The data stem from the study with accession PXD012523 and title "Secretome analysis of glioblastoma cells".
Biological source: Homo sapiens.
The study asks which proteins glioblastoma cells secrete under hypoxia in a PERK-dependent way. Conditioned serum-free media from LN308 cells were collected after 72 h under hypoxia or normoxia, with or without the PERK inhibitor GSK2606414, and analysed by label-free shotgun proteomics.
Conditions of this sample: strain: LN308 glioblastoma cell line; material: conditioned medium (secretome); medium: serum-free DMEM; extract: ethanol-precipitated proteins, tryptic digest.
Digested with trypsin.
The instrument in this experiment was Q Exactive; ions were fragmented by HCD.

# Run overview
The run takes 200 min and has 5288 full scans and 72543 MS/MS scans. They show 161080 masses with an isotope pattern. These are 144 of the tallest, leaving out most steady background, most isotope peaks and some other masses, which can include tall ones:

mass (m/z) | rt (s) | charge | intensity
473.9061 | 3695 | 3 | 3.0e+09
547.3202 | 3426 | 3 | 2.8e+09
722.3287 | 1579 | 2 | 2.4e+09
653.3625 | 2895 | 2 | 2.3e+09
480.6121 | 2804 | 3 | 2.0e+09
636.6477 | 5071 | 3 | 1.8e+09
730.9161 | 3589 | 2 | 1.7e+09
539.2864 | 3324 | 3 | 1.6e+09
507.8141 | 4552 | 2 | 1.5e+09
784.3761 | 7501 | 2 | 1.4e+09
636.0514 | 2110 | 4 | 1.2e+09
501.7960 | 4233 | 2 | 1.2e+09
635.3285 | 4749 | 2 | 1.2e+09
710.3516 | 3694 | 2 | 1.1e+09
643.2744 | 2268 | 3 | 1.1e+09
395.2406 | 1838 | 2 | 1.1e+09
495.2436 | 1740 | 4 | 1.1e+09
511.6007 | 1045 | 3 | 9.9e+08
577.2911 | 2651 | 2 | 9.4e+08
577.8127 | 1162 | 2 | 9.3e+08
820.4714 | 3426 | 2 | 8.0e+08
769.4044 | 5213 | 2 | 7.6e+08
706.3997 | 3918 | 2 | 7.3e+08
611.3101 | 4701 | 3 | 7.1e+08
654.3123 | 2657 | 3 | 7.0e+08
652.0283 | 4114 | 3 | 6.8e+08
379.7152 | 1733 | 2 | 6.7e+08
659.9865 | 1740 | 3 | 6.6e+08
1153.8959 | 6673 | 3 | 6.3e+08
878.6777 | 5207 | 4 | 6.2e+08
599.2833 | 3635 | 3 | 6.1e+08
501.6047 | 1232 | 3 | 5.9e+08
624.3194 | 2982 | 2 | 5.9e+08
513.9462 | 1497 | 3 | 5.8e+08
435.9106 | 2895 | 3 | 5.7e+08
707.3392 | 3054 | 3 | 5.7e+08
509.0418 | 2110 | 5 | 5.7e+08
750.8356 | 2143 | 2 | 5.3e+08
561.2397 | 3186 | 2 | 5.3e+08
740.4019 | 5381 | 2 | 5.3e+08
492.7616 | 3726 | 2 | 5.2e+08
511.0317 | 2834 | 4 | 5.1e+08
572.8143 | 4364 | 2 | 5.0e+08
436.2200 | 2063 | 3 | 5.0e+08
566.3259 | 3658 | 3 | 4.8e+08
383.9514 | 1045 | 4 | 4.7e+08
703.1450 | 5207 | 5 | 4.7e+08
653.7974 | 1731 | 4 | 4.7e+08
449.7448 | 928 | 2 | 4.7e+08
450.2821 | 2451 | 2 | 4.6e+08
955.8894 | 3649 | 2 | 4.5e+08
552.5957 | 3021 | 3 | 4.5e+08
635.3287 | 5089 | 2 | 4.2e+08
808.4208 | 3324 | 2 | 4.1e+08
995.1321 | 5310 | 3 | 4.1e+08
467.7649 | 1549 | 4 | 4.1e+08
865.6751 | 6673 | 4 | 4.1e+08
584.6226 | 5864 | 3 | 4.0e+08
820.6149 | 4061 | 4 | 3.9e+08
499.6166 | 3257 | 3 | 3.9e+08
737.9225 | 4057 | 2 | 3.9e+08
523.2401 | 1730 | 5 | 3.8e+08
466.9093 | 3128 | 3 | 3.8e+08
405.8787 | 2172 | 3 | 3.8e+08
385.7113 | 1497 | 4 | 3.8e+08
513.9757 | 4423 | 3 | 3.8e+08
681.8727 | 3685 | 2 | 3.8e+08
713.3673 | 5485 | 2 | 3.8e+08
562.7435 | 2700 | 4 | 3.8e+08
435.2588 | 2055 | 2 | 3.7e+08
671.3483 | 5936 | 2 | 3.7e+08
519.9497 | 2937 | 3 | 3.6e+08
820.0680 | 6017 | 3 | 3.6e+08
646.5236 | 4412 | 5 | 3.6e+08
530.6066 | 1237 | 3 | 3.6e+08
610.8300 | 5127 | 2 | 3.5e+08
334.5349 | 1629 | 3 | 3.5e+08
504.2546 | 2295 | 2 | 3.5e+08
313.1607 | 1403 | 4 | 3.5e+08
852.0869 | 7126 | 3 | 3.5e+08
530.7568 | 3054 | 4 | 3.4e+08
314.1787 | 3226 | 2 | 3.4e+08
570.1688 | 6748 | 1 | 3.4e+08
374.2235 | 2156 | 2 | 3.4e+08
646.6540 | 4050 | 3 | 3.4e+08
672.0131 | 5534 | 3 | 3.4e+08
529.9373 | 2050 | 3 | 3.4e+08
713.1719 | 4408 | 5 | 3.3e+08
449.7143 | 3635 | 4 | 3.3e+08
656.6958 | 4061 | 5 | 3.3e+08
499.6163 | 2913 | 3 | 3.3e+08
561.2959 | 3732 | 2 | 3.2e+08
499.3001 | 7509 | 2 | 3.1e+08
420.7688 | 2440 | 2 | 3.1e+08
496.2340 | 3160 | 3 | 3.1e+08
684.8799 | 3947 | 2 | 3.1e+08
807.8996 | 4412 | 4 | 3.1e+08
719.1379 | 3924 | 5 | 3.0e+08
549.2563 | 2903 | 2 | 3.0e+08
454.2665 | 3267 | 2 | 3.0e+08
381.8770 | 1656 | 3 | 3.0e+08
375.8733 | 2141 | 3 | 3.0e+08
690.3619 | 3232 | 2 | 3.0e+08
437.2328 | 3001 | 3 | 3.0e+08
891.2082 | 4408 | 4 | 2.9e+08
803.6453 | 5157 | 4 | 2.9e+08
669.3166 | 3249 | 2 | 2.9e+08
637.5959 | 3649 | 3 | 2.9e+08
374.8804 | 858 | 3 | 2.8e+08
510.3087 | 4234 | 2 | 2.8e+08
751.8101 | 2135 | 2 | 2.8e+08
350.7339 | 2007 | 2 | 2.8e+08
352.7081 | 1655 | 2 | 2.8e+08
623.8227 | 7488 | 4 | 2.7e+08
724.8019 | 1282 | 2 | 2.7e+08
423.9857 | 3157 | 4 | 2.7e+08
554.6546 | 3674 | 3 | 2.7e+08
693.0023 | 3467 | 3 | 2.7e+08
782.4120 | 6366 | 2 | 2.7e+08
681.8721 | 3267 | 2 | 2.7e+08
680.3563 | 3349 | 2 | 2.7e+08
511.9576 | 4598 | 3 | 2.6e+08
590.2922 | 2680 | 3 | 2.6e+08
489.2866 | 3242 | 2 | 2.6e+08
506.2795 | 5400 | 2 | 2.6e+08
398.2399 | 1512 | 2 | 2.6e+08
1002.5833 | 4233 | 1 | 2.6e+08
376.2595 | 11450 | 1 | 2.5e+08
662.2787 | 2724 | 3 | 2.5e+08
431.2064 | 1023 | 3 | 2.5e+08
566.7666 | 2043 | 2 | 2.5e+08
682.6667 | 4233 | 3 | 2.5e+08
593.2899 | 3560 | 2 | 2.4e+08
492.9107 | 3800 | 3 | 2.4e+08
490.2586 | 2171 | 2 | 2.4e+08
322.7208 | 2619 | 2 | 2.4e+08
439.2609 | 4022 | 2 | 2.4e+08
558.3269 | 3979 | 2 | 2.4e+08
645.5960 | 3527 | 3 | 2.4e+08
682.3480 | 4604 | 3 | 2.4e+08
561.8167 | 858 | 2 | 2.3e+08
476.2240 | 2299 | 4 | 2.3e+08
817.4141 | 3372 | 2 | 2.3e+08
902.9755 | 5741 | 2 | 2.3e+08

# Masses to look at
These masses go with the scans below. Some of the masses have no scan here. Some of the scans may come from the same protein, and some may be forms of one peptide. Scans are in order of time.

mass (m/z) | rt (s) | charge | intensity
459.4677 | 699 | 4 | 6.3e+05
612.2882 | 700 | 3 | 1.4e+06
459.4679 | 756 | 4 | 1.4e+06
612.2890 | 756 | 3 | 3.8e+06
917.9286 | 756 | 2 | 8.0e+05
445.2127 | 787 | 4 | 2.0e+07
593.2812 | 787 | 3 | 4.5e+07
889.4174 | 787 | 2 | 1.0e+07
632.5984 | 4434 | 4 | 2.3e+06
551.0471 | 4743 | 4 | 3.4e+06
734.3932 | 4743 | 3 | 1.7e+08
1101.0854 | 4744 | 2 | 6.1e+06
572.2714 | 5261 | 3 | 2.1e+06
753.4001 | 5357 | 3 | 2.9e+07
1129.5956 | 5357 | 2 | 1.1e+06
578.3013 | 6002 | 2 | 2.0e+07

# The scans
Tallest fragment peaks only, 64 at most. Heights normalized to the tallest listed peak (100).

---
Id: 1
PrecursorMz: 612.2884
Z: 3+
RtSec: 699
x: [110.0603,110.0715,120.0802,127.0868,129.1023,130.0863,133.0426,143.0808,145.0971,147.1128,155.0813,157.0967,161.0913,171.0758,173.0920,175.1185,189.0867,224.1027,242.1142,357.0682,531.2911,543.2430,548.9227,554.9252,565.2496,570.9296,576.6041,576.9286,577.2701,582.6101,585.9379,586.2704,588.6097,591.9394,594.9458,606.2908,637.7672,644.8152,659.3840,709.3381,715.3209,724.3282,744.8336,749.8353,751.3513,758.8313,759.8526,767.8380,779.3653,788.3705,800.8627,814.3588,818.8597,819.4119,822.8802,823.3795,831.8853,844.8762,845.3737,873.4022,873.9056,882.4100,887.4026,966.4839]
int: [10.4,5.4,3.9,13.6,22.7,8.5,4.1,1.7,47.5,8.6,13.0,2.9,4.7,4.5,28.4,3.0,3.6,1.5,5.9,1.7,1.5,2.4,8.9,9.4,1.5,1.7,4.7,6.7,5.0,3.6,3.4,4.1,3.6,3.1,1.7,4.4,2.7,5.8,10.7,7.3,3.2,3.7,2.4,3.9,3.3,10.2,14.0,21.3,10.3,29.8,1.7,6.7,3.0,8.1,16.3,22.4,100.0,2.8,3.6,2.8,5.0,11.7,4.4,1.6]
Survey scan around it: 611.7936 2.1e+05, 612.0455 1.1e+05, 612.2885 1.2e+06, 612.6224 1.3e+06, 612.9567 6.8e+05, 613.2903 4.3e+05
Peak annotations: 110.0715 -> imm. H | 120.0802 -> imm. F | 129.1023 -> y1-H2O | 130.0863 -> y1-NH3 | 133.0426 -> imm. C(cam) | 145.0971 -> a2 | 147.1128 -> y1 | 155.0813 -> b2-H2O | 161.0913 -> int(TS-CO) | 171.0758 -> int(TS-H2O) | 173.0920 -> b2 | 189.0867 -> int(TS) | 242.1142 -> b3-H2O | 554.9252 -> y14+++ | 588.6097 -> y15+++ | 606.2908 -> precursor-H2O+++ | 644.8152 -> y10++ | 659.3840 -> y6 | 709.3381 -> y11++ | 751.3513 -> y12-NH3++ | 759.8526 -> y12++ | 779.3653 -> y13-H2O++ | 788.3705 -> y13++ | 819.4119 -> y7 | 822.8802 -> y14-H2O++ | 823.3795 -> y14-NH3++ | 831.8853 -> y14++ | 844.8762 -> b15++ | 845.3737 -> b15++ iso1 | 873.4022 -> y15-H2O++ | 873.9056 -> y15-H2O++ iso1 | 882.4100 -> y15++ | 966.4839 -> y8
Plausible peptides:
#1 ATSGTEH[Carbamidomethyl]QFC[Carbamidomethyl]GGRLEK (0.75)
#2 another sequence or form (0.25)
Source protein: Procollagen C-endopeptidase enhancer 1 (PCOLCE, Q15113), if the peptide is right

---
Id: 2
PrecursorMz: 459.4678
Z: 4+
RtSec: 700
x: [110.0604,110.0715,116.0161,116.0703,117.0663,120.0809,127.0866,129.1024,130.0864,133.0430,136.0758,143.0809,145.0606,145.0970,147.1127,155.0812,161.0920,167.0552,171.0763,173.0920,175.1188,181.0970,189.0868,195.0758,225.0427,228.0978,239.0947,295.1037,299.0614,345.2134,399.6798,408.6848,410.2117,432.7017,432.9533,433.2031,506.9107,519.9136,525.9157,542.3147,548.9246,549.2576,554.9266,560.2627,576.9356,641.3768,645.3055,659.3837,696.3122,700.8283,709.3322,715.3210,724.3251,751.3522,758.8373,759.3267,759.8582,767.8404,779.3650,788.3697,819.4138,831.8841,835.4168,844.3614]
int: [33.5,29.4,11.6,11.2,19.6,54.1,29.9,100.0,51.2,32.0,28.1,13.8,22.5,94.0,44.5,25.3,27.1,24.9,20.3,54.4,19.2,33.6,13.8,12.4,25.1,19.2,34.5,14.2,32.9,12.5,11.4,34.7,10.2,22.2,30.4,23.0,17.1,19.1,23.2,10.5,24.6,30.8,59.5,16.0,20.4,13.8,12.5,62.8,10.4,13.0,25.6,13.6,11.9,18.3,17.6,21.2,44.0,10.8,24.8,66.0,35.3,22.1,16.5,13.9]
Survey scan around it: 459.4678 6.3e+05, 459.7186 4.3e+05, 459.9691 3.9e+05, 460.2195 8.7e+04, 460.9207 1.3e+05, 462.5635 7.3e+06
Peak annotations: 110.0715 -> imm. H | 117.0663 -> int(SG-CO) | 120.0809 -> imm. F | 129.1024 -> y1-H2O | 130.0864 -> y1-NH3 | 133.0430 -> imm. C(cam) | 145.0606 -> int(SG) | 145.0970 -> a2 | 147.1127 -> y1 | 155.0812 -> b2-H2O | 161.0920 -> int(TS-CO) | 171.0763 -> int(TS-H2O) | 173.0920 -> b2 | 189.0868 -> int(TS) | 410.2117 -> y7++ | 506.9107 -> y12+++ | 525.9157 -> y13+++ | 554.9266 -> y14+++ | 641.3768 -> y6-H2O | 659.3837 -> y6 | 700.8283 -> y11-NH3++ | 709.3322 -> y11++ | 751.3522 -> y12-NH3++ | 759.8582 -> y12++ | 779.3650 -> y13-H2O++ | 788.3697 -> y13++ | 819.4138 -> y7 | 831.8841 -> y14++
Plausible peptides:
#1 ATSGTEH[Carbamidomethyl]QFC[Carbamidomethyl]GGRLEK (0.35)
#2 another sequence or form (0.65)
Source protein: Procollagen C-endopeptidase enhancer 1 (PCOLCE, Q15113), if the peptide is right

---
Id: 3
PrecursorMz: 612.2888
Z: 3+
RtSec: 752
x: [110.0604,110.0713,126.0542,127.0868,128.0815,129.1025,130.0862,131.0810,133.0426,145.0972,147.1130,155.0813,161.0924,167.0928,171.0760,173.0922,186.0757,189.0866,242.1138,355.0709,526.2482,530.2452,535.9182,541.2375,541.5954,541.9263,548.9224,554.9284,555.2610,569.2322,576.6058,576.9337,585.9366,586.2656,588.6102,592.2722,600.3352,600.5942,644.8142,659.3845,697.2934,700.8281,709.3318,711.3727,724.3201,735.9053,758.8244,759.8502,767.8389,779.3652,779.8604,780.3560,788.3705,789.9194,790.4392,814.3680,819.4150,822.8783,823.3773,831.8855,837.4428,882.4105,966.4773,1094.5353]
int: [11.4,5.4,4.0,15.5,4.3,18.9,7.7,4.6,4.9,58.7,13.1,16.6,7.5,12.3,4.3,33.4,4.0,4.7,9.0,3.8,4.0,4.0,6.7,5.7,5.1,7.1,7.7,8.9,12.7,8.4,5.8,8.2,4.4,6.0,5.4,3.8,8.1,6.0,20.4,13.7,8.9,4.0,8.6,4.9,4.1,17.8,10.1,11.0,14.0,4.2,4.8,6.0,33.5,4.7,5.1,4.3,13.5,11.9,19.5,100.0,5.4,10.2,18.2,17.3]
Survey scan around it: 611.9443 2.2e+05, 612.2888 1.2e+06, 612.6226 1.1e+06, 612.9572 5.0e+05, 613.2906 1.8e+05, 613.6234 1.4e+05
Peak annotations: 110.0713 -> imm. H | 129.1025 -> y1-H2O | 130.0862 -> y1-NH3 | 133.0426 -> imm. C(cam) | 145.0972 -> a2 | 147.1130 -> y1 | 155.0813 -> b2-H2O | 161.0924 -> int(TS-CO) | 171.0760 -> int(TS-H2O) | 173.0922 -> b2 | 189.0866 -> int(TS) | 242.1138 -> b3-H2O | 554.9284 -> y14+++ | 555.2610 -> y14+++ iso1 | 588.6102 -> y15+++ | 644.8142 -> y10++ | 659.3845 -> y6 | 700.8281 -> y11-NH3++ | 709.3318 -> y11++ | 779.3652 -> y13-H2O++ | 779.8604 -> y13-NH3++ | 780.3560 -> b14++ | 788.3705 -> y13++ | 819.4150 -> y7 | 822.8783 -> y14-H2O++ | 823.3773 -> y14-NH3++ | 831.8855 -> y14++ | 882.4105 -> y15++ | 966.4773 -> y8 | 1094.5353 -> y9
Plausible peptides:
#1 ATSGTEH[Carbamidomethyl]QFC[Carbamidomethyl]GGRLEK (0.90)
Source protein: Procollagen C-endopeptidase enhancer 1 (PCOLCE, Q15113)

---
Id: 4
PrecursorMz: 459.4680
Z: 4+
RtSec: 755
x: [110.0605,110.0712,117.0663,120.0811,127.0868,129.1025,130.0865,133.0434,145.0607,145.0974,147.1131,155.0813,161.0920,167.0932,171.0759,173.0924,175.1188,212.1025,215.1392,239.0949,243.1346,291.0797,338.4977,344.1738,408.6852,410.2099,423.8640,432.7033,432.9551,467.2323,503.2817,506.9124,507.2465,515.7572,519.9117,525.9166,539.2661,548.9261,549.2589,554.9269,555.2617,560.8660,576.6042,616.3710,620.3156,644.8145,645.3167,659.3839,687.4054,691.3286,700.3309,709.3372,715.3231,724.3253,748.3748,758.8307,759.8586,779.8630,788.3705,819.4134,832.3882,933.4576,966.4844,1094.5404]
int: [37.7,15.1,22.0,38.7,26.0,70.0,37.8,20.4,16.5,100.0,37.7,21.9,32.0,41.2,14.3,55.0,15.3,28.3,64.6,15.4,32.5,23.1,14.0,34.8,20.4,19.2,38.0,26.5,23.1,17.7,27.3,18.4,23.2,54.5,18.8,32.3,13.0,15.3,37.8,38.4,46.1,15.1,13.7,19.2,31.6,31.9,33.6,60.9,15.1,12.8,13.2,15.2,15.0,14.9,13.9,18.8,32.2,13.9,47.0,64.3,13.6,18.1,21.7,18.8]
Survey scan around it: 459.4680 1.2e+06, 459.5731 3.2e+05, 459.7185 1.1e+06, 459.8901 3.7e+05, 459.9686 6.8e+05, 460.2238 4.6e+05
Same neutral mass as scan 3, in a different charge state and at about the same time. The peaks in common include that scan's y6, y7, y8, y9, y10++, y11++, y13++ and y14+++.
Peak annotations: 110.0712 -> imm. H | 117.0663 -> int(SG-CO) | 120.0811 -> imm. F | 129.1025 -> y1-H2O | 130.0865 -> y1-NH3 | 133.0434 -> imm. C(cam) | 145.0607 -> int(SG) | 145.0974 -> a2 | 147.1131 -> y1 | 155.0813 -> b2-H2O | 173.0924 -> b2 | 215.1392 -> int(LE-CO) | 243.1346 -> int(LE) | 410.2099 -> y7++ | 506.9124 -> y12+++ | 507.2465 -> y12+++ iso1 | 525.9166 -> y13+++ | 539.2661 -> y9-NH3++ | 554.9269 -> y14+++ | 555.2617 -> y14+++ iso1 | 644.8145 -> y10++ | 645.3167 -> y10++ iso1 | 659.3839 -> y6 | 700.3309 -> y11-H2O++ | 709.3372 -> y11++ | 759.8586 -> y12++ | 779.8630 -> y13-NH3++ | 788.3705 -> y13++ | 819.4134 -> y7 | 966.4844 -> y8 | 1094.5404 -> y9
Plausible peptides:
#1 ATSGTEH[Carbamidomethyl]QFC[Carbamidomethyl]GGRLEK (0.90)
Source protein: Procollagen C-endopeptidase enhancer 1 (PCOLCE, Q15113)

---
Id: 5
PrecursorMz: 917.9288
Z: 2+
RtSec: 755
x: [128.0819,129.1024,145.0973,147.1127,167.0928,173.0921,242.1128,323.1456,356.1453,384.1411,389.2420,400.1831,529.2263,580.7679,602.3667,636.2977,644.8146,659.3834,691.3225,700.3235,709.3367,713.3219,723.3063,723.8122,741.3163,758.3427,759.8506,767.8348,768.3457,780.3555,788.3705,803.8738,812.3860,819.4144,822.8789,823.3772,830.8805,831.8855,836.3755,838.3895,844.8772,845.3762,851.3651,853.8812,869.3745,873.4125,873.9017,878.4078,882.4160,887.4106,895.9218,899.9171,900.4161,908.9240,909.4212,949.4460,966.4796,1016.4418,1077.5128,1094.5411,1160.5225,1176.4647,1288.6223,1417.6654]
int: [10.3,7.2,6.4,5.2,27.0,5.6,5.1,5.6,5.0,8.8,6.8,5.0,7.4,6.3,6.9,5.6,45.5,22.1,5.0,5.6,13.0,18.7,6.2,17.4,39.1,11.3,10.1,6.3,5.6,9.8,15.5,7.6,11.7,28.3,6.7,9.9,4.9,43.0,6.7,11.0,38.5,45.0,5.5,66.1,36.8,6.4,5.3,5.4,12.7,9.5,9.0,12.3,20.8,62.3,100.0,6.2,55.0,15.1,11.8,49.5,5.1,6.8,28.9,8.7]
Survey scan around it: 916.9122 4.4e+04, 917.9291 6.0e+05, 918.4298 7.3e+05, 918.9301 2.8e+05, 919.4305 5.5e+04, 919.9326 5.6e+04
The same neutral mass as scan 4, at another charge and at about the same time. Shared peaks include scan 4's y1, y6, y7, y8, y9, y10++, y11++ and y13++.
Peak annotations: 129.1024 -> y1-H2O | 145.0973 -> a2 | 147.1127 -> y1 | 173.0921 -> b2 | 242.1128 -> b3-H2O | 323.1456 -> int(H[Carbamidomethyl]Q) | 389.2420 -> y3 | 400.1831 -> b5-H2O | 529.2263 -> b6-H2O | 602.3667 -> y5 | 636.2977 -> y10-NH3++ | 644.8146 -> y10++ | 659.3834 -> y6 | 709.3367 -> y11++ | 713.3219 -> a7 | 723.3063 -> b7-H2O | 723.8122 -> b13++ | 741.3163 -> b7 | 780.3555 -> b14++ | 788.3705 -> y13++ | 819.4144 -> y7 | 822.8789 -> y14-H2O++ | 823.3772 -> y14-NH3++ | 831.8855 -> y14++ | 844.8772 -> b15++ | 845.3762 -> b15++ iso1 | 851.3651 -> b8-H2O | 869.3745 -> b8 | 873.4125 -> y15-H2O++ | 873.9017 -> y15-NH3++ | 882.4160 -> y15++ | 908.9240 -> precursor-H2O++ | 909.4212 -> precursor-NH3++ | 966.4796 -> y8 | 1016.4418 -> b9 | 1077.5128 -> y9-NH3 | 1094.5411 -> y9 | 1176.4647 -> b10 | 1288.6223 -> y10 | 1417.6654 -> y11
Plausible peptides:
#1 ATSGTEH[Carbamidomethyl]QFC[Carbamidomethyl]GGRLEK (0.90)
Source protein: Procollagen C-endopeptidase enhancer 1 (PCOLCE, Q15113)

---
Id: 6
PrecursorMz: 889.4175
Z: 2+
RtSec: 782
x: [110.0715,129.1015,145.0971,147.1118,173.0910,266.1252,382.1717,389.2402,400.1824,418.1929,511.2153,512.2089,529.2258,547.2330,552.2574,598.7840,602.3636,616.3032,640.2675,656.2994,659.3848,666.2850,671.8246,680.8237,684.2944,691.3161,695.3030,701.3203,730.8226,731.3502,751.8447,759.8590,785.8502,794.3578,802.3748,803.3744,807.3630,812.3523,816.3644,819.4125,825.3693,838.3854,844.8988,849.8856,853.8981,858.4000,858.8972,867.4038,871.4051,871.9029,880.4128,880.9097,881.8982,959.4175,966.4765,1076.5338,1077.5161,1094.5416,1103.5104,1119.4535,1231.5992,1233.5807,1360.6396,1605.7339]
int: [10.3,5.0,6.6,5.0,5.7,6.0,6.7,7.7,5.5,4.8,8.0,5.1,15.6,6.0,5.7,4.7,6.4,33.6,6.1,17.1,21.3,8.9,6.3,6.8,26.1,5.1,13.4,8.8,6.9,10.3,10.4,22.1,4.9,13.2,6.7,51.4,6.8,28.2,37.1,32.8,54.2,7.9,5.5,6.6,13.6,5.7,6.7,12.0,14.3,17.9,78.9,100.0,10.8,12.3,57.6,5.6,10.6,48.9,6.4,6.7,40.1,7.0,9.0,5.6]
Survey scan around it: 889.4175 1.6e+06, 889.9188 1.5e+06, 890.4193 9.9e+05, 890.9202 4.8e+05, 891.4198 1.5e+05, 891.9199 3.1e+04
Relative to scan 4, the neutral mass is about 57.02 Da lighter. Recurring here: that scan's b2, y1, y6, y7, y8 and y9. Moved by the same mass, divided by the ion's charge: that scan's y10++ to 616.3032, y11++ to 680.8237, y12++ to 731.3502, y13++ to 759.8590.
Peak annotations: 110.0715 -> imm. H | 129.1015 -> y1-H2O | 145.0971 -> a2 | 147.1118 -> y1 | 173.0910 -> b2 | 266.1252 -> int(HQ) | 389.2402 -> y3 | 400.1824 -> b5-H2O | 418.1929 -> b5 | 529.2258 -> b6-H2O | 547.2330 -> b6 | 602.3636 -> y5 | 616.3032 -> y10++ | 656.2994 -> a7 | 659.3848 -> y6 | 666.2850 -> b7-H2O | 671.8246 -> y11-H2O++ | 680.8237 -> y11++ | 684.2944 -> b7 | 695.3030 -> b13++ | 731.3502 -> y12++ | 751.8447 -> b14++ | 759.8590 -> y13++ | 803.3744 -> y14++ | 807.3630 -> b15-H2O++ | 812.3523 -> b8 | 816.3644 -> b15++ | 819.4125 -> y7 | 844.8988 -> y15-H2O++ | 853.8981 -> y15++ | 880.4128 -> precursor-H2O++ | 880.9097 -> precursor-NH3++ | 959.4175 -> b9 | 966.4765 -> y8 | 1076.5338 -> y9-H2O | 1077.5161 -> y9-NH3 | 1094.5416 -> y9 | 1119.4535 -> b10 | 1231.5992 -> y10 | 1360.6396 -> y11 | 1605.7339 -> y14
Plausible peptides:
#1 ATSGTEHQFC[Carbamidomethyl]GGRLEK (0.99)
Source protein: Procollagen C-endopeptidase enhancer 1 (PCOLCE, Q15113)

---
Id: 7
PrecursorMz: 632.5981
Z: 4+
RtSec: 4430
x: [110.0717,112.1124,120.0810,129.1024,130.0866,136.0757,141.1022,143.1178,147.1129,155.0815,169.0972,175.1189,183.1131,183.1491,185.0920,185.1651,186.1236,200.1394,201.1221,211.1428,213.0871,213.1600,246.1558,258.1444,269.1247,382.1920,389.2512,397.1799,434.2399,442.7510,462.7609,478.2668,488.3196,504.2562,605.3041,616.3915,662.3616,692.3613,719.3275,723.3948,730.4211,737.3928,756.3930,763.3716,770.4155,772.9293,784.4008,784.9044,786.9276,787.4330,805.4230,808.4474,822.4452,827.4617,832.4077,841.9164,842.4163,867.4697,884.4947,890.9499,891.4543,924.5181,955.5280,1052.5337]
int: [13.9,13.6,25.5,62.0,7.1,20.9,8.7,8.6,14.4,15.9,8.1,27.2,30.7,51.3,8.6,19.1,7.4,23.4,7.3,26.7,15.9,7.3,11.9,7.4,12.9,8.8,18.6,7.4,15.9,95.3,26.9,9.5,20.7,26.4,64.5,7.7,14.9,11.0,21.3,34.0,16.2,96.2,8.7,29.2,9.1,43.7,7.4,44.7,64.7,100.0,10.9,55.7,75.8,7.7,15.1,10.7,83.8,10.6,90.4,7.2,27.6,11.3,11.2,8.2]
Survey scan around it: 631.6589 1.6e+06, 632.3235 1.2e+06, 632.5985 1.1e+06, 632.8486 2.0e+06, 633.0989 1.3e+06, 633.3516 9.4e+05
Peak annotations: 120.0810 -> imm. F | 141.1022 -> int(PA-CO) | 143.1178 -> a2 | 155.0815 -> int(PG) | 169.0972 -> int(PA) | 175.1189 -> y1 | 183.1131 -> int(VT-H2O) | 183.1491 -> int(PL-CO) | 185.1651 -> int(LV-CO) | 186.1236 -> y3-H2O++ | 201.1221 -> int(VT) | 211.1428 -> int(PL) | 213.1600 -> int(LV) | 269.1247 -> int(PGN) | 389.2512 -> y3 | 397.1799 -> int(PGNQ) | 434.2399 -> y8-NH3++ | 442.7510 -> y8++ | 478.2668 -> y9++ | 488.3196 -> y4 | 730.4211 -> y6 | 737.3928 -> b13++ | 770.4155 -> y7-NH3 | 786.9276 -> b14++ | 787.4330 -> b14++ iso1 | 822.4452 -> b15++ | 867.4697 -> y8-NH3 | 884.4947 -> y8 | 955.5280 -> y9
Plausible peptides:
#1 LGRFC[Carbamidomethyl]GTFRPAPLVAPGNQVTLR (0.90)
Source protein: Procollagen C-endopeptidase enhancer 1 (PCOLCE, Q15113)

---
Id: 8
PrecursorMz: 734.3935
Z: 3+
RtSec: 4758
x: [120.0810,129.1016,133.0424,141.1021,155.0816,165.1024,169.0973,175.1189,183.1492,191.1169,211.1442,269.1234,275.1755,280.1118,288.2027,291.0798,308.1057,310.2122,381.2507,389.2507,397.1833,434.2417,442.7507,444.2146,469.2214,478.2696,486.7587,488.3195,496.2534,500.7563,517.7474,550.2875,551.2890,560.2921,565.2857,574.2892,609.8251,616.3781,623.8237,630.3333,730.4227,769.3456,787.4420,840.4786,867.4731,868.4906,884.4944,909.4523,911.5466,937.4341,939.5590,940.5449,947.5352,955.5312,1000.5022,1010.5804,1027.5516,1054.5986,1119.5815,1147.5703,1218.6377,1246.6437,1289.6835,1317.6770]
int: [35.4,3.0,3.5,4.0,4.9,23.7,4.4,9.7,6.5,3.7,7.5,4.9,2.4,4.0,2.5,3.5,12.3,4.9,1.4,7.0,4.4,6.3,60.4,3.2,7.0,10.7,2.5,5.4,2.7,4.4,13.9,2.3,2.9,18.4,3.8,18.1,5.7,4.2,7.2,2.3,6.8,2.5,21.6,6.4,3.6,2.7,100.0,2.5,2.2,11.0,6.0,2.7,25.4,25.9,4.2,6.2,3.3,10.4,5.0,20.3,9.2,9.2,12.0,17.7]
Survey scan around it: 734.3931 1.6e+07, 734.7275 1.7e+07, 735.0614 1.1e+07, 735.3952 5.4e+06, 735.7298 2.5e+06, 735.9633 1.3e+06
Against scan 7, the neutral mass is about 326.20 Da lighter. Shared peaks include that scan's y1, y3, y4, y6, y8, y8++, y9 and y9++. Moved by the same mass, divided by the ion's charge: that scan's b13++ to 574.2892 (b10++ here), b14++ to 623.8237 (b11++ here).
Peak annotations: 120.0810 -> imm. F | 133.0424 -> imm. C(cam) | 141.1021 -> int(PA-CO) | 155.0816 -> int(PG) | 169.0973 -> int(PA) | 175.1189 -> y1 | 183.1492 -> int(PL-CO) | 211.1442 -> int(PL) | 269.1234 -> int(PGN) | 280.1118 -> a2 | 288.2027 -> y2 | 308.1057 -> b2 | 310.2122 -> int(PLV) | 381.2507 -> int(APLV) | 389.2507 -> y3 | 397.1833 -> int(PGNQ) | 434.2417 -> y8-NH3++ | 442.7507 -> y8++ | 469.2214 -> b8++ | 478.2696 -> y9++ | 488.3195 -> y4 | 496.2534 -> int(PGNQV) | 517.7474 -> b9++ | 565.2857 -> b10-H2O++ | 574.2892 -> b10++ | 616.3781 -> y5 | 623.8237 -> b11++ | 730.4227 -> y6 | 769.3456 -> b6 | 787.4420 -> y7 | 867.4731 -> y8-NH3 | 884.4944 -> y8 | 937.4341 -> b8 | 947.5352 -> y18++ | 955.5312 -> y9 | 1027.5516 -> y19++ | 1054.5986 -> y10 | 1119.5815 -> a10 | 1147.5703 -> b10 | 1218.6377 -> a11 | 1246.6437 -> b11 | 1289.6835 -> a12 | 1317.6770 -> b12
Plausible peptides:
#1 FC[Carbamidomethyl]GTFRPAPLVAPGNQVTLR (0.99)
Source protein: Procollagen C-endopeptidase enhancer 1 (PCOLCE, Q15113)

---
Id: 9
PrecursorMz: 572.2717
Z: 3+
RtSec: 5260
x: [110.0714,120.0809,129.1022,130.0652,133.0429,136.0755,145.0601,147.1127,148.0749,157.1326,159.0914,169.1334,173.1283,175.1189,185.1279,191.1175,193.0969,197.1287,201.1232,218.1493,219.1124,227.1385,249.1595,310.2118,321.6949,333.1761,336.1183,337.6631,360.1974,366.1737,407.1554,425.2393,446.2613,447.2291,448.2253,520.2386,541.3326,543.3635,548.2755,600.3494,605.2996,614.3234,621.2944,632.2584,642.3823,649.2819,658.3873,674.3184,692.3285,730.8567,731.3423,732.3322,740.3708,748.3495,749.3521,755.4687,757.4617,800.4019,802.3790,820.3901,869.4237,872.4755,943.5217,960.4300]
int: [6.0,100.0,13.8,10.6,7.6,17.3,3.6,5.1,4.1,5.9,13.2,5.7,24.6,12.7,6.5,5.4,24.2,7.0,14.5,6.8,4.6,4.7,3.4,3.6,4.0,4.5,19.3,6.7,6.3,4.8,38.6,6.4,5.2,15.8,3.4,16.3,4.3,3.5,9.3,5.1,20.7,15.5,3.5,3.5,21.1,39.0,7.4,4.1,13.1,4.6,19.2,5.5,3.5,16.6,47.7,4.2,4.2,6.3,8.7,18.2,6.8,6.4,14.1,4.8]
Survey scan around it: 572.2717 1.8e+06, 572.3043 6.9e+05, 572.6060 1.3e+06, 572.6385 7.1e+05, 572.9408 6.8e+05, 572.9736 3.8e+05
Peak annotations: 120.0809 -> imm. F | 136.0755 -> imm. Y | 145.0601 -> int(GS) | 157.1326 -> int(AL-CO) | 175.1189 -> y1 | 185.1279 -> int(AL) | 191.1175 -> int(FA-CO) | 193.0969 -> a1 | 219.1124 -> int(FA) | 336.1183 -> b2 | 337.6631 -> y7-H2O++ | 360.1974 -> y3 | 366.1737 -> y8-H2O++ | 407.1554 -> b3 | 447.2291 -> y4 | 520.2386 -> b4 | 548.2755 -> y5 | 605.2996 -> y6 | 649.2819 -> b5 | 674.3184 -> y7-H2O | 692.3285 -> y7 | 731.3423 -> y8-H2O | 732.3322 -> y8-NH3 | 748.3495 -> b6 | 749.3521 -> y8 | 802.3790 -> y9-H2O | 820.3901 -> y9
Plausible peptides:
#1 [Carbamidomethyl]-YDALEVFAGSGTSGQR (0.75)
#2 another sequence or form (0.25)
Source protein: Procollagen C-endopeptidase enhancer 1 (PCOLCE, Q15113), if the peptide is right

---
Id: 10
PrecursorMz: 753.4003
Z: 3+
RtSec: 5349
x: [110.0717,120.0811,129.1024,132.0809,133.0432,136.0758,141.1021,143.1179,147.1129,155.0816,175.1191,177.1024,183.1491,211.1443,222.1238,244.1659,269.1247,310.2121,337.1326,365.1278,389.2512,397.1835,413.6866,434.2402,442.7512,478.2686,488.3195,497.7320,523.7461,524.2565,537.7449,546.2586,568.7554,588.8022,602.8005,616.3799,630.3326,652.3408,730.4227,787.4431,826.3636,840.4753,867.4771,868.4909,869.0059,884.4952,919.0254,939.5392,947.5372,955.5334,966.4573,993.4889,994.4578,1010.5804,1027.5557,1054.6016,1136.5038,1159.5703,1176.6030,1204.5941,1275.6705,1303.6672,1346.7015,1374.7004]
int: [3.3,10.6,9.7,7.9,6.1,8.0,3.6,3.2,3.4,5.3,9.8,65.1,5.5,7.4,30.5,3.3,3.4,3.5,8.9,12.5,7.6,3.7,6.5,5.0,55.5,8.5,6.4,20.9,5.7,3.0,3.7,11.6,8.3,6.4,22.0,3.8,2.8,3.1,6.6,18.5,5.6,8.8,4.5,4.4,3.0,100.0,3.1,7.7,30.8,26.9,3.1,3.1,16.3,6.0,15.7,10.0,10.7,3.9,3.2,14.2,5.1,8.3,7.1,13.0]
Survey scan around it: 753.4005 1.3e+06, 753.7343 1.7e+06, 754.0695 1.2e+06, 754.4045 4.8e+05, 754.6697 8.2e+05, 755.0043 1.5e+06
Relative to scan 8, this peptide measures about 57.02 Da heavier. Recurring here: that scan's y7, y8, y8++, y9, y9++, y10, y18++ and y19++. Shifted by that mass, divided by the ion's charge: that scan's b2 to 365.1278, b6 to 826.3636, b8 to 994.4578, b8++ to 497.7320, b9++ to 546.2586.
Peak annotations: 120.0811 -> imm. F | 133.0432 -> imm. C(cam) | 155.0816 -> int(PG) | 175.1191 -> y1 | 177.1024 -> a1 | 183.1491 -> int(PL-CO) | 211.1443 -> int(PL) | 269.1247 -> int(PGN) | 310.2121 -> int(PLV) | 337.1326 -> a2 | 365.1278 -> b2 | 389.2512 -> y3 | 397.1835 -> int(PGNQ) | 413.6866 -> b6++ | 434.2402 -> y8-NH3++ | 442.7512 -> y8++ | 478.2686 -> y9++ | 488.3195 -> y4 | 497.7320 -> b8++ | 537.7449 -> b9-NH3++ | 546.2586 -> b9++ | 602.8005 -> b10++ | 616.3799 -> y5 | 652.3408 -> b11++ | 730.4227 -> y6 | 787.4431 -> y7 | 826.3636 -> b6 | 867.4771 -> y8-NH3 | 884.4952 -> y8 | 919.0254 -> y17++ | 947.5372 -> y18++ | 955.5334 -> y9 | 966.4573 -> a8 | 994.4578 -> b8 | 1027.5557 -> y19++ | 1054.6016 -> y10 | 1176.6030 -> a10 | 1204.5941 -> b10 | 1275.6705 -> a11 | 1303.6672 -> b11 | 1346.7015 -> a12 | 1374.7004 -> b12
Plausible peptides:
#1 [Carbamidomethyl]-FC[Carbamidomethyl]GTFRPAPLVAPGNQVTLR (0.75)
#2 another sequence or form (0.25)
Source protein: Procollagen C-endopeptidase enhancer 1 (PCOLCE, Q15113), if the peptide is right

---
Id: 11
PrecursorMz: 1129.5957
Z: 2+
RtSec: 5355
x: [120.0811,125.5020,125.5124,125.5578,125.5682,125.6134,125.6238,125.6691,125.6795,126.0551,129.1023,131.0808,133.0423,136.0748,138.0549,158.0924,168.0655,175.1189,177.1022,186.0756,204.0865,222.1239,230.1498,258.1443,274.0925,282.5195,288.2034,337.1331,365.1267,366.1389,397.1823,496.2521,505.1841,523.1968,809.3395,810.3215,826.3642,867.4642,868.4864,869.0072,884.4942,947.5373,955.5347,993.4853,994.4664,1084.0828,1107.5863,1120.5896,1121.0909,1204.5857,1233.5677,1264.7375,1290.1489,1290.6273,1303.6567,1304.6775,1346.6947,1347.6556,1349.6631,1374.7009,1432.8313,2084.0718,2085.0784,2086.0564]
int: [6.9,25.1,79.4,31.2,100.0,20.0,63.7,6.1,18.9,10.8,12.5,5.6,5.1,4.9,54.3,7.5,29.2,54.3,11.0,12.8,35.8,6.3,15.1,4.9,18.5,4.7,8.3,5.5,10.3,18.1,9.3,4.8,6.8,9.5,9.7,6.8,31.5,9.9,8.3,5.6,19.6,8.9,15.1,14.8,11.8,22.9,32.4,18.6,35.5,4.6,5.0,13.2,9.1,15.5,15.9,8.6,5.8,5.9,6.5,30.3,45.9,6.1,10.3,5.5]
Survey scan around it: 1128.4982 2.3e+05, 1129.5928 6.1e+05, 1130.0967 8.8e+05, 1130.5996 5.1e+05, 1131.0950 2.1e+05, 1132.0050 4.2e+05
Peak annotations: 120.0811 -> imm. F | 133.0423 -> imm. C(cam) | 158.0924 -> y1-NH3 | 175.1189 -> y1 | 177.1022 -> a1 | 288.2034 -> y2 | 337.1331 -> a2 | 365.1267 -> b2 | 397.1823 -> int(PGNQ) | 496.2521 -> int(PGNQV) | 505.1841 -> b4-H2O | 523.1968 -> b4 | 809.3395 -> b6-NH3 | 826.3642 -> b6 | 867.4642 -> y8-NH3 | 884.4942 -> y8 | 947.5373 -> y18++ | 955.5347 -> y9 | 994.4664 -> b8 | 1120.5896 -> precursor-H2O++ | 1121.0909 -> precursor-NH3++ | 1204.5857 -> b10 | 1264.7375 -> y12 | 1303.6567 -> b11 | 1346.6947 -> a12 | 1374.7009 -> b12 | 1432.8313 -> y14 | 2084.0718 -> b19 | 2085.0784 -> b19 iso1
Plausible peptides:
#1 [Carbamidomethyl]-FC[Carbamidomethyl]GTFRPAPLVAPGNQVTLR (0.35)
#2 another sequence or form (0.65)
Source protein: Procollagen C-endopeptidase enhancer 1 (PCOLCE, Q15113), if the peptide is right

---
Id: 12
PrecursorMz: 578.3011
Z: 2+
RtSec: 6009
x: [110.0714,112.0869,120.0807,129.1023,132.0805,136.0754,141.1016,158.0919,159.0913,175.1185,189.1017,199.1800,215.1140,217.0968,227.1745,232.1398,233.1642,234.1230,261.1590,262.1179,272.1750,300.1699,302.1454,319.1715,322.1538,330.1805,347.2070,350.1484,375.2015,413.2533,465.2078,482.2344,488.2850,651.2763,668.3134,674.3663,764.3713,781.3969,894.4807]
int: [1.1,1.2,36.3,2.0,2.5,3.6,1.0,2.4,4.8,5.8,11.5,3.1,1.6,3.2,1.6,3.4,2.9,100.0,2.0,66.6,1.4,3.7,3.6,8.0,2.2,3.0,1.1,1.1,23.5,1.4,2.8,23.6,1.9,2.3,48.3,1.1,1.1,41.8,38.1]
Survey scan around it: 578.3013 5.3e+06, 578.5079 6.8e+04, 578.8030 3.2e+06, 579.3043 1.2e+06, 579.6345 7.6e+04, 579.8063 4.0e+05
Peak annotations: 112.0869 -> imm. R-NH3 | 120.0807 -> imm. F | 136.0754 -> imm. Y | 158.0919 -> y1-NH3 | 159.0913 -> imm. W | 175.1185 -> y1 | 199.1800 -> int(LL-CO) | 215.1140 -> y2-NH3 | 227.1745 -> int(LL) | 232.1398 -> y2 | 233.1642 -> int(FL-CO) | 234.1230 -> a2 | 261.1590 -> int(FL) | 262.1179 -> b2 | 272.1750 -> int(LW-CO) | 300.1699 -> int(LW) | 302.1454 -> y3-NH3 | 319.1715 -> y3 | 322.1538 -> int(WY-CO) | 347.2070 -> a3 | 350.1484 -> int(WY) | 375.2015 -> b3 | 413.2533 -> int(LLW) | 465.2078 -> y4-NH3 | 482.2344 -> y4 | 488.2850 -> b4 | 668.3134 -> y5 | 674.3663 -> b5 | 764.3713 -> y6-NH3 | 781.3969 -> y6 | 894.4807 -> y7
Plausible peptides:
#1 [Carbamidomethyl]-GFLLWYSGR (0.70)
#2 another sequence or form (0.30)
Source protein: Procollagen C-endopeptidase enhancer 1 (PCOLCE, Q15113), if the peptide is right

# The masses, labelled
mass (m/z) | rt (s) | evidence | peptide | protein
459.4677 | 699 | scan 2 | ATSGTEH[Carbamidomethyl]QFC[Carbamidomethyl]GGRLEK (only a guess) | PCOLCE, if the peptide is right
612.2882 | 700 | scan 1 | ATSGTEH[Carbamidomethyl]QFC[Carbamidomethyl]GGRLEK (uncertain) | PCOLCE, if the peptide is right
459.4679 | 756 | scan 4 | ATSGTEH[Carbamidomethyl]QFC[Carbamidomethyl]GGRLEK | PCOLCE
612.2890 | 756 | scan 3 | ATSGTEH[Carbamidomethyl]QFC[Carbamidomethyl]GGRLEK | PCOLCE
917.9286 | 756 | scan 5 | ATSGTEH[Carbamidomethyl]QFC[Carbamidomethyl]GGRLEK | PCOLCE
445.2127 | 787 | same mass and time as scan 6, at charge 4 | ATSGTEHQFC[Carbamidomethyl]GGRLEK | PCOLCE
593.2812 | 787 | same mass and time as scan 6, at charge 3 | ATSGTEHQFC[Carbamidomethyl]GGRLEK | PCOLCE
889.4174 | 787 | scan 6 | ATSGTEHQFC[Carbamidomethyl]GGRLEK | PCOLCE
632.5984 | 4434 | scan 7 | LGRFC[Carbamidomethyl]GTFRPAPLVAPGNQVTLR | PCOLCE
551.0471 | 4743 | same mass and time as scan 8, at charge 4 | FC[Carbamidomethyl]GTFRPAPLVAPGNQVTLR | PCOLCE
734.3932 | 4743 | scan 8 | FC[Carbamidomethyl]GTFRPAPLVAPGNQVTLR | PCOLCE
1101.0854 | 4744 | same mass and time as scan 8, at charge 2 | FC[Carbamidomethyl]GTFRPAPLVAPGNQVTLR | PCOLCE
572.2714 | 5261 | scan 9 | [Carbamidomethyl]-YDALEVFAGSGTSGQR (uncertain) | PCOLCE, if the peptide is right
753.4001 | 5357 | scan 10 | [Carbamidomethyl]-FC[Carbamidomethyl]GTFRPAPLVAPGNQVTLR (uncertain) | PCOLCE, if the peptide is right
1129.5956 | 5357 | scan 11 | [Carbamidomethyl]-FC[Carbamidomethyl]GTFRPAPLVAPGNQVTLR (only a guess) | PCOLCE, if the peptide is right
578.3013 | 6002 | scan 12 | [Carbamidomethyl]-GFLLWYSGR (uncertain) | PCOLCE, if the peptide is right

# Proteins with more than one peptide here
- Scans 3, 4, 5, 6, 7 and 8: 3 peptides of Procollagen C-endopeptidase enhancer 1 (PCOLCE, Q15113). These scans cover residues 108-130 and 150-165 of its 449 residues. Scans 1, 2, 9, 10, 11 and 12 may belong here too.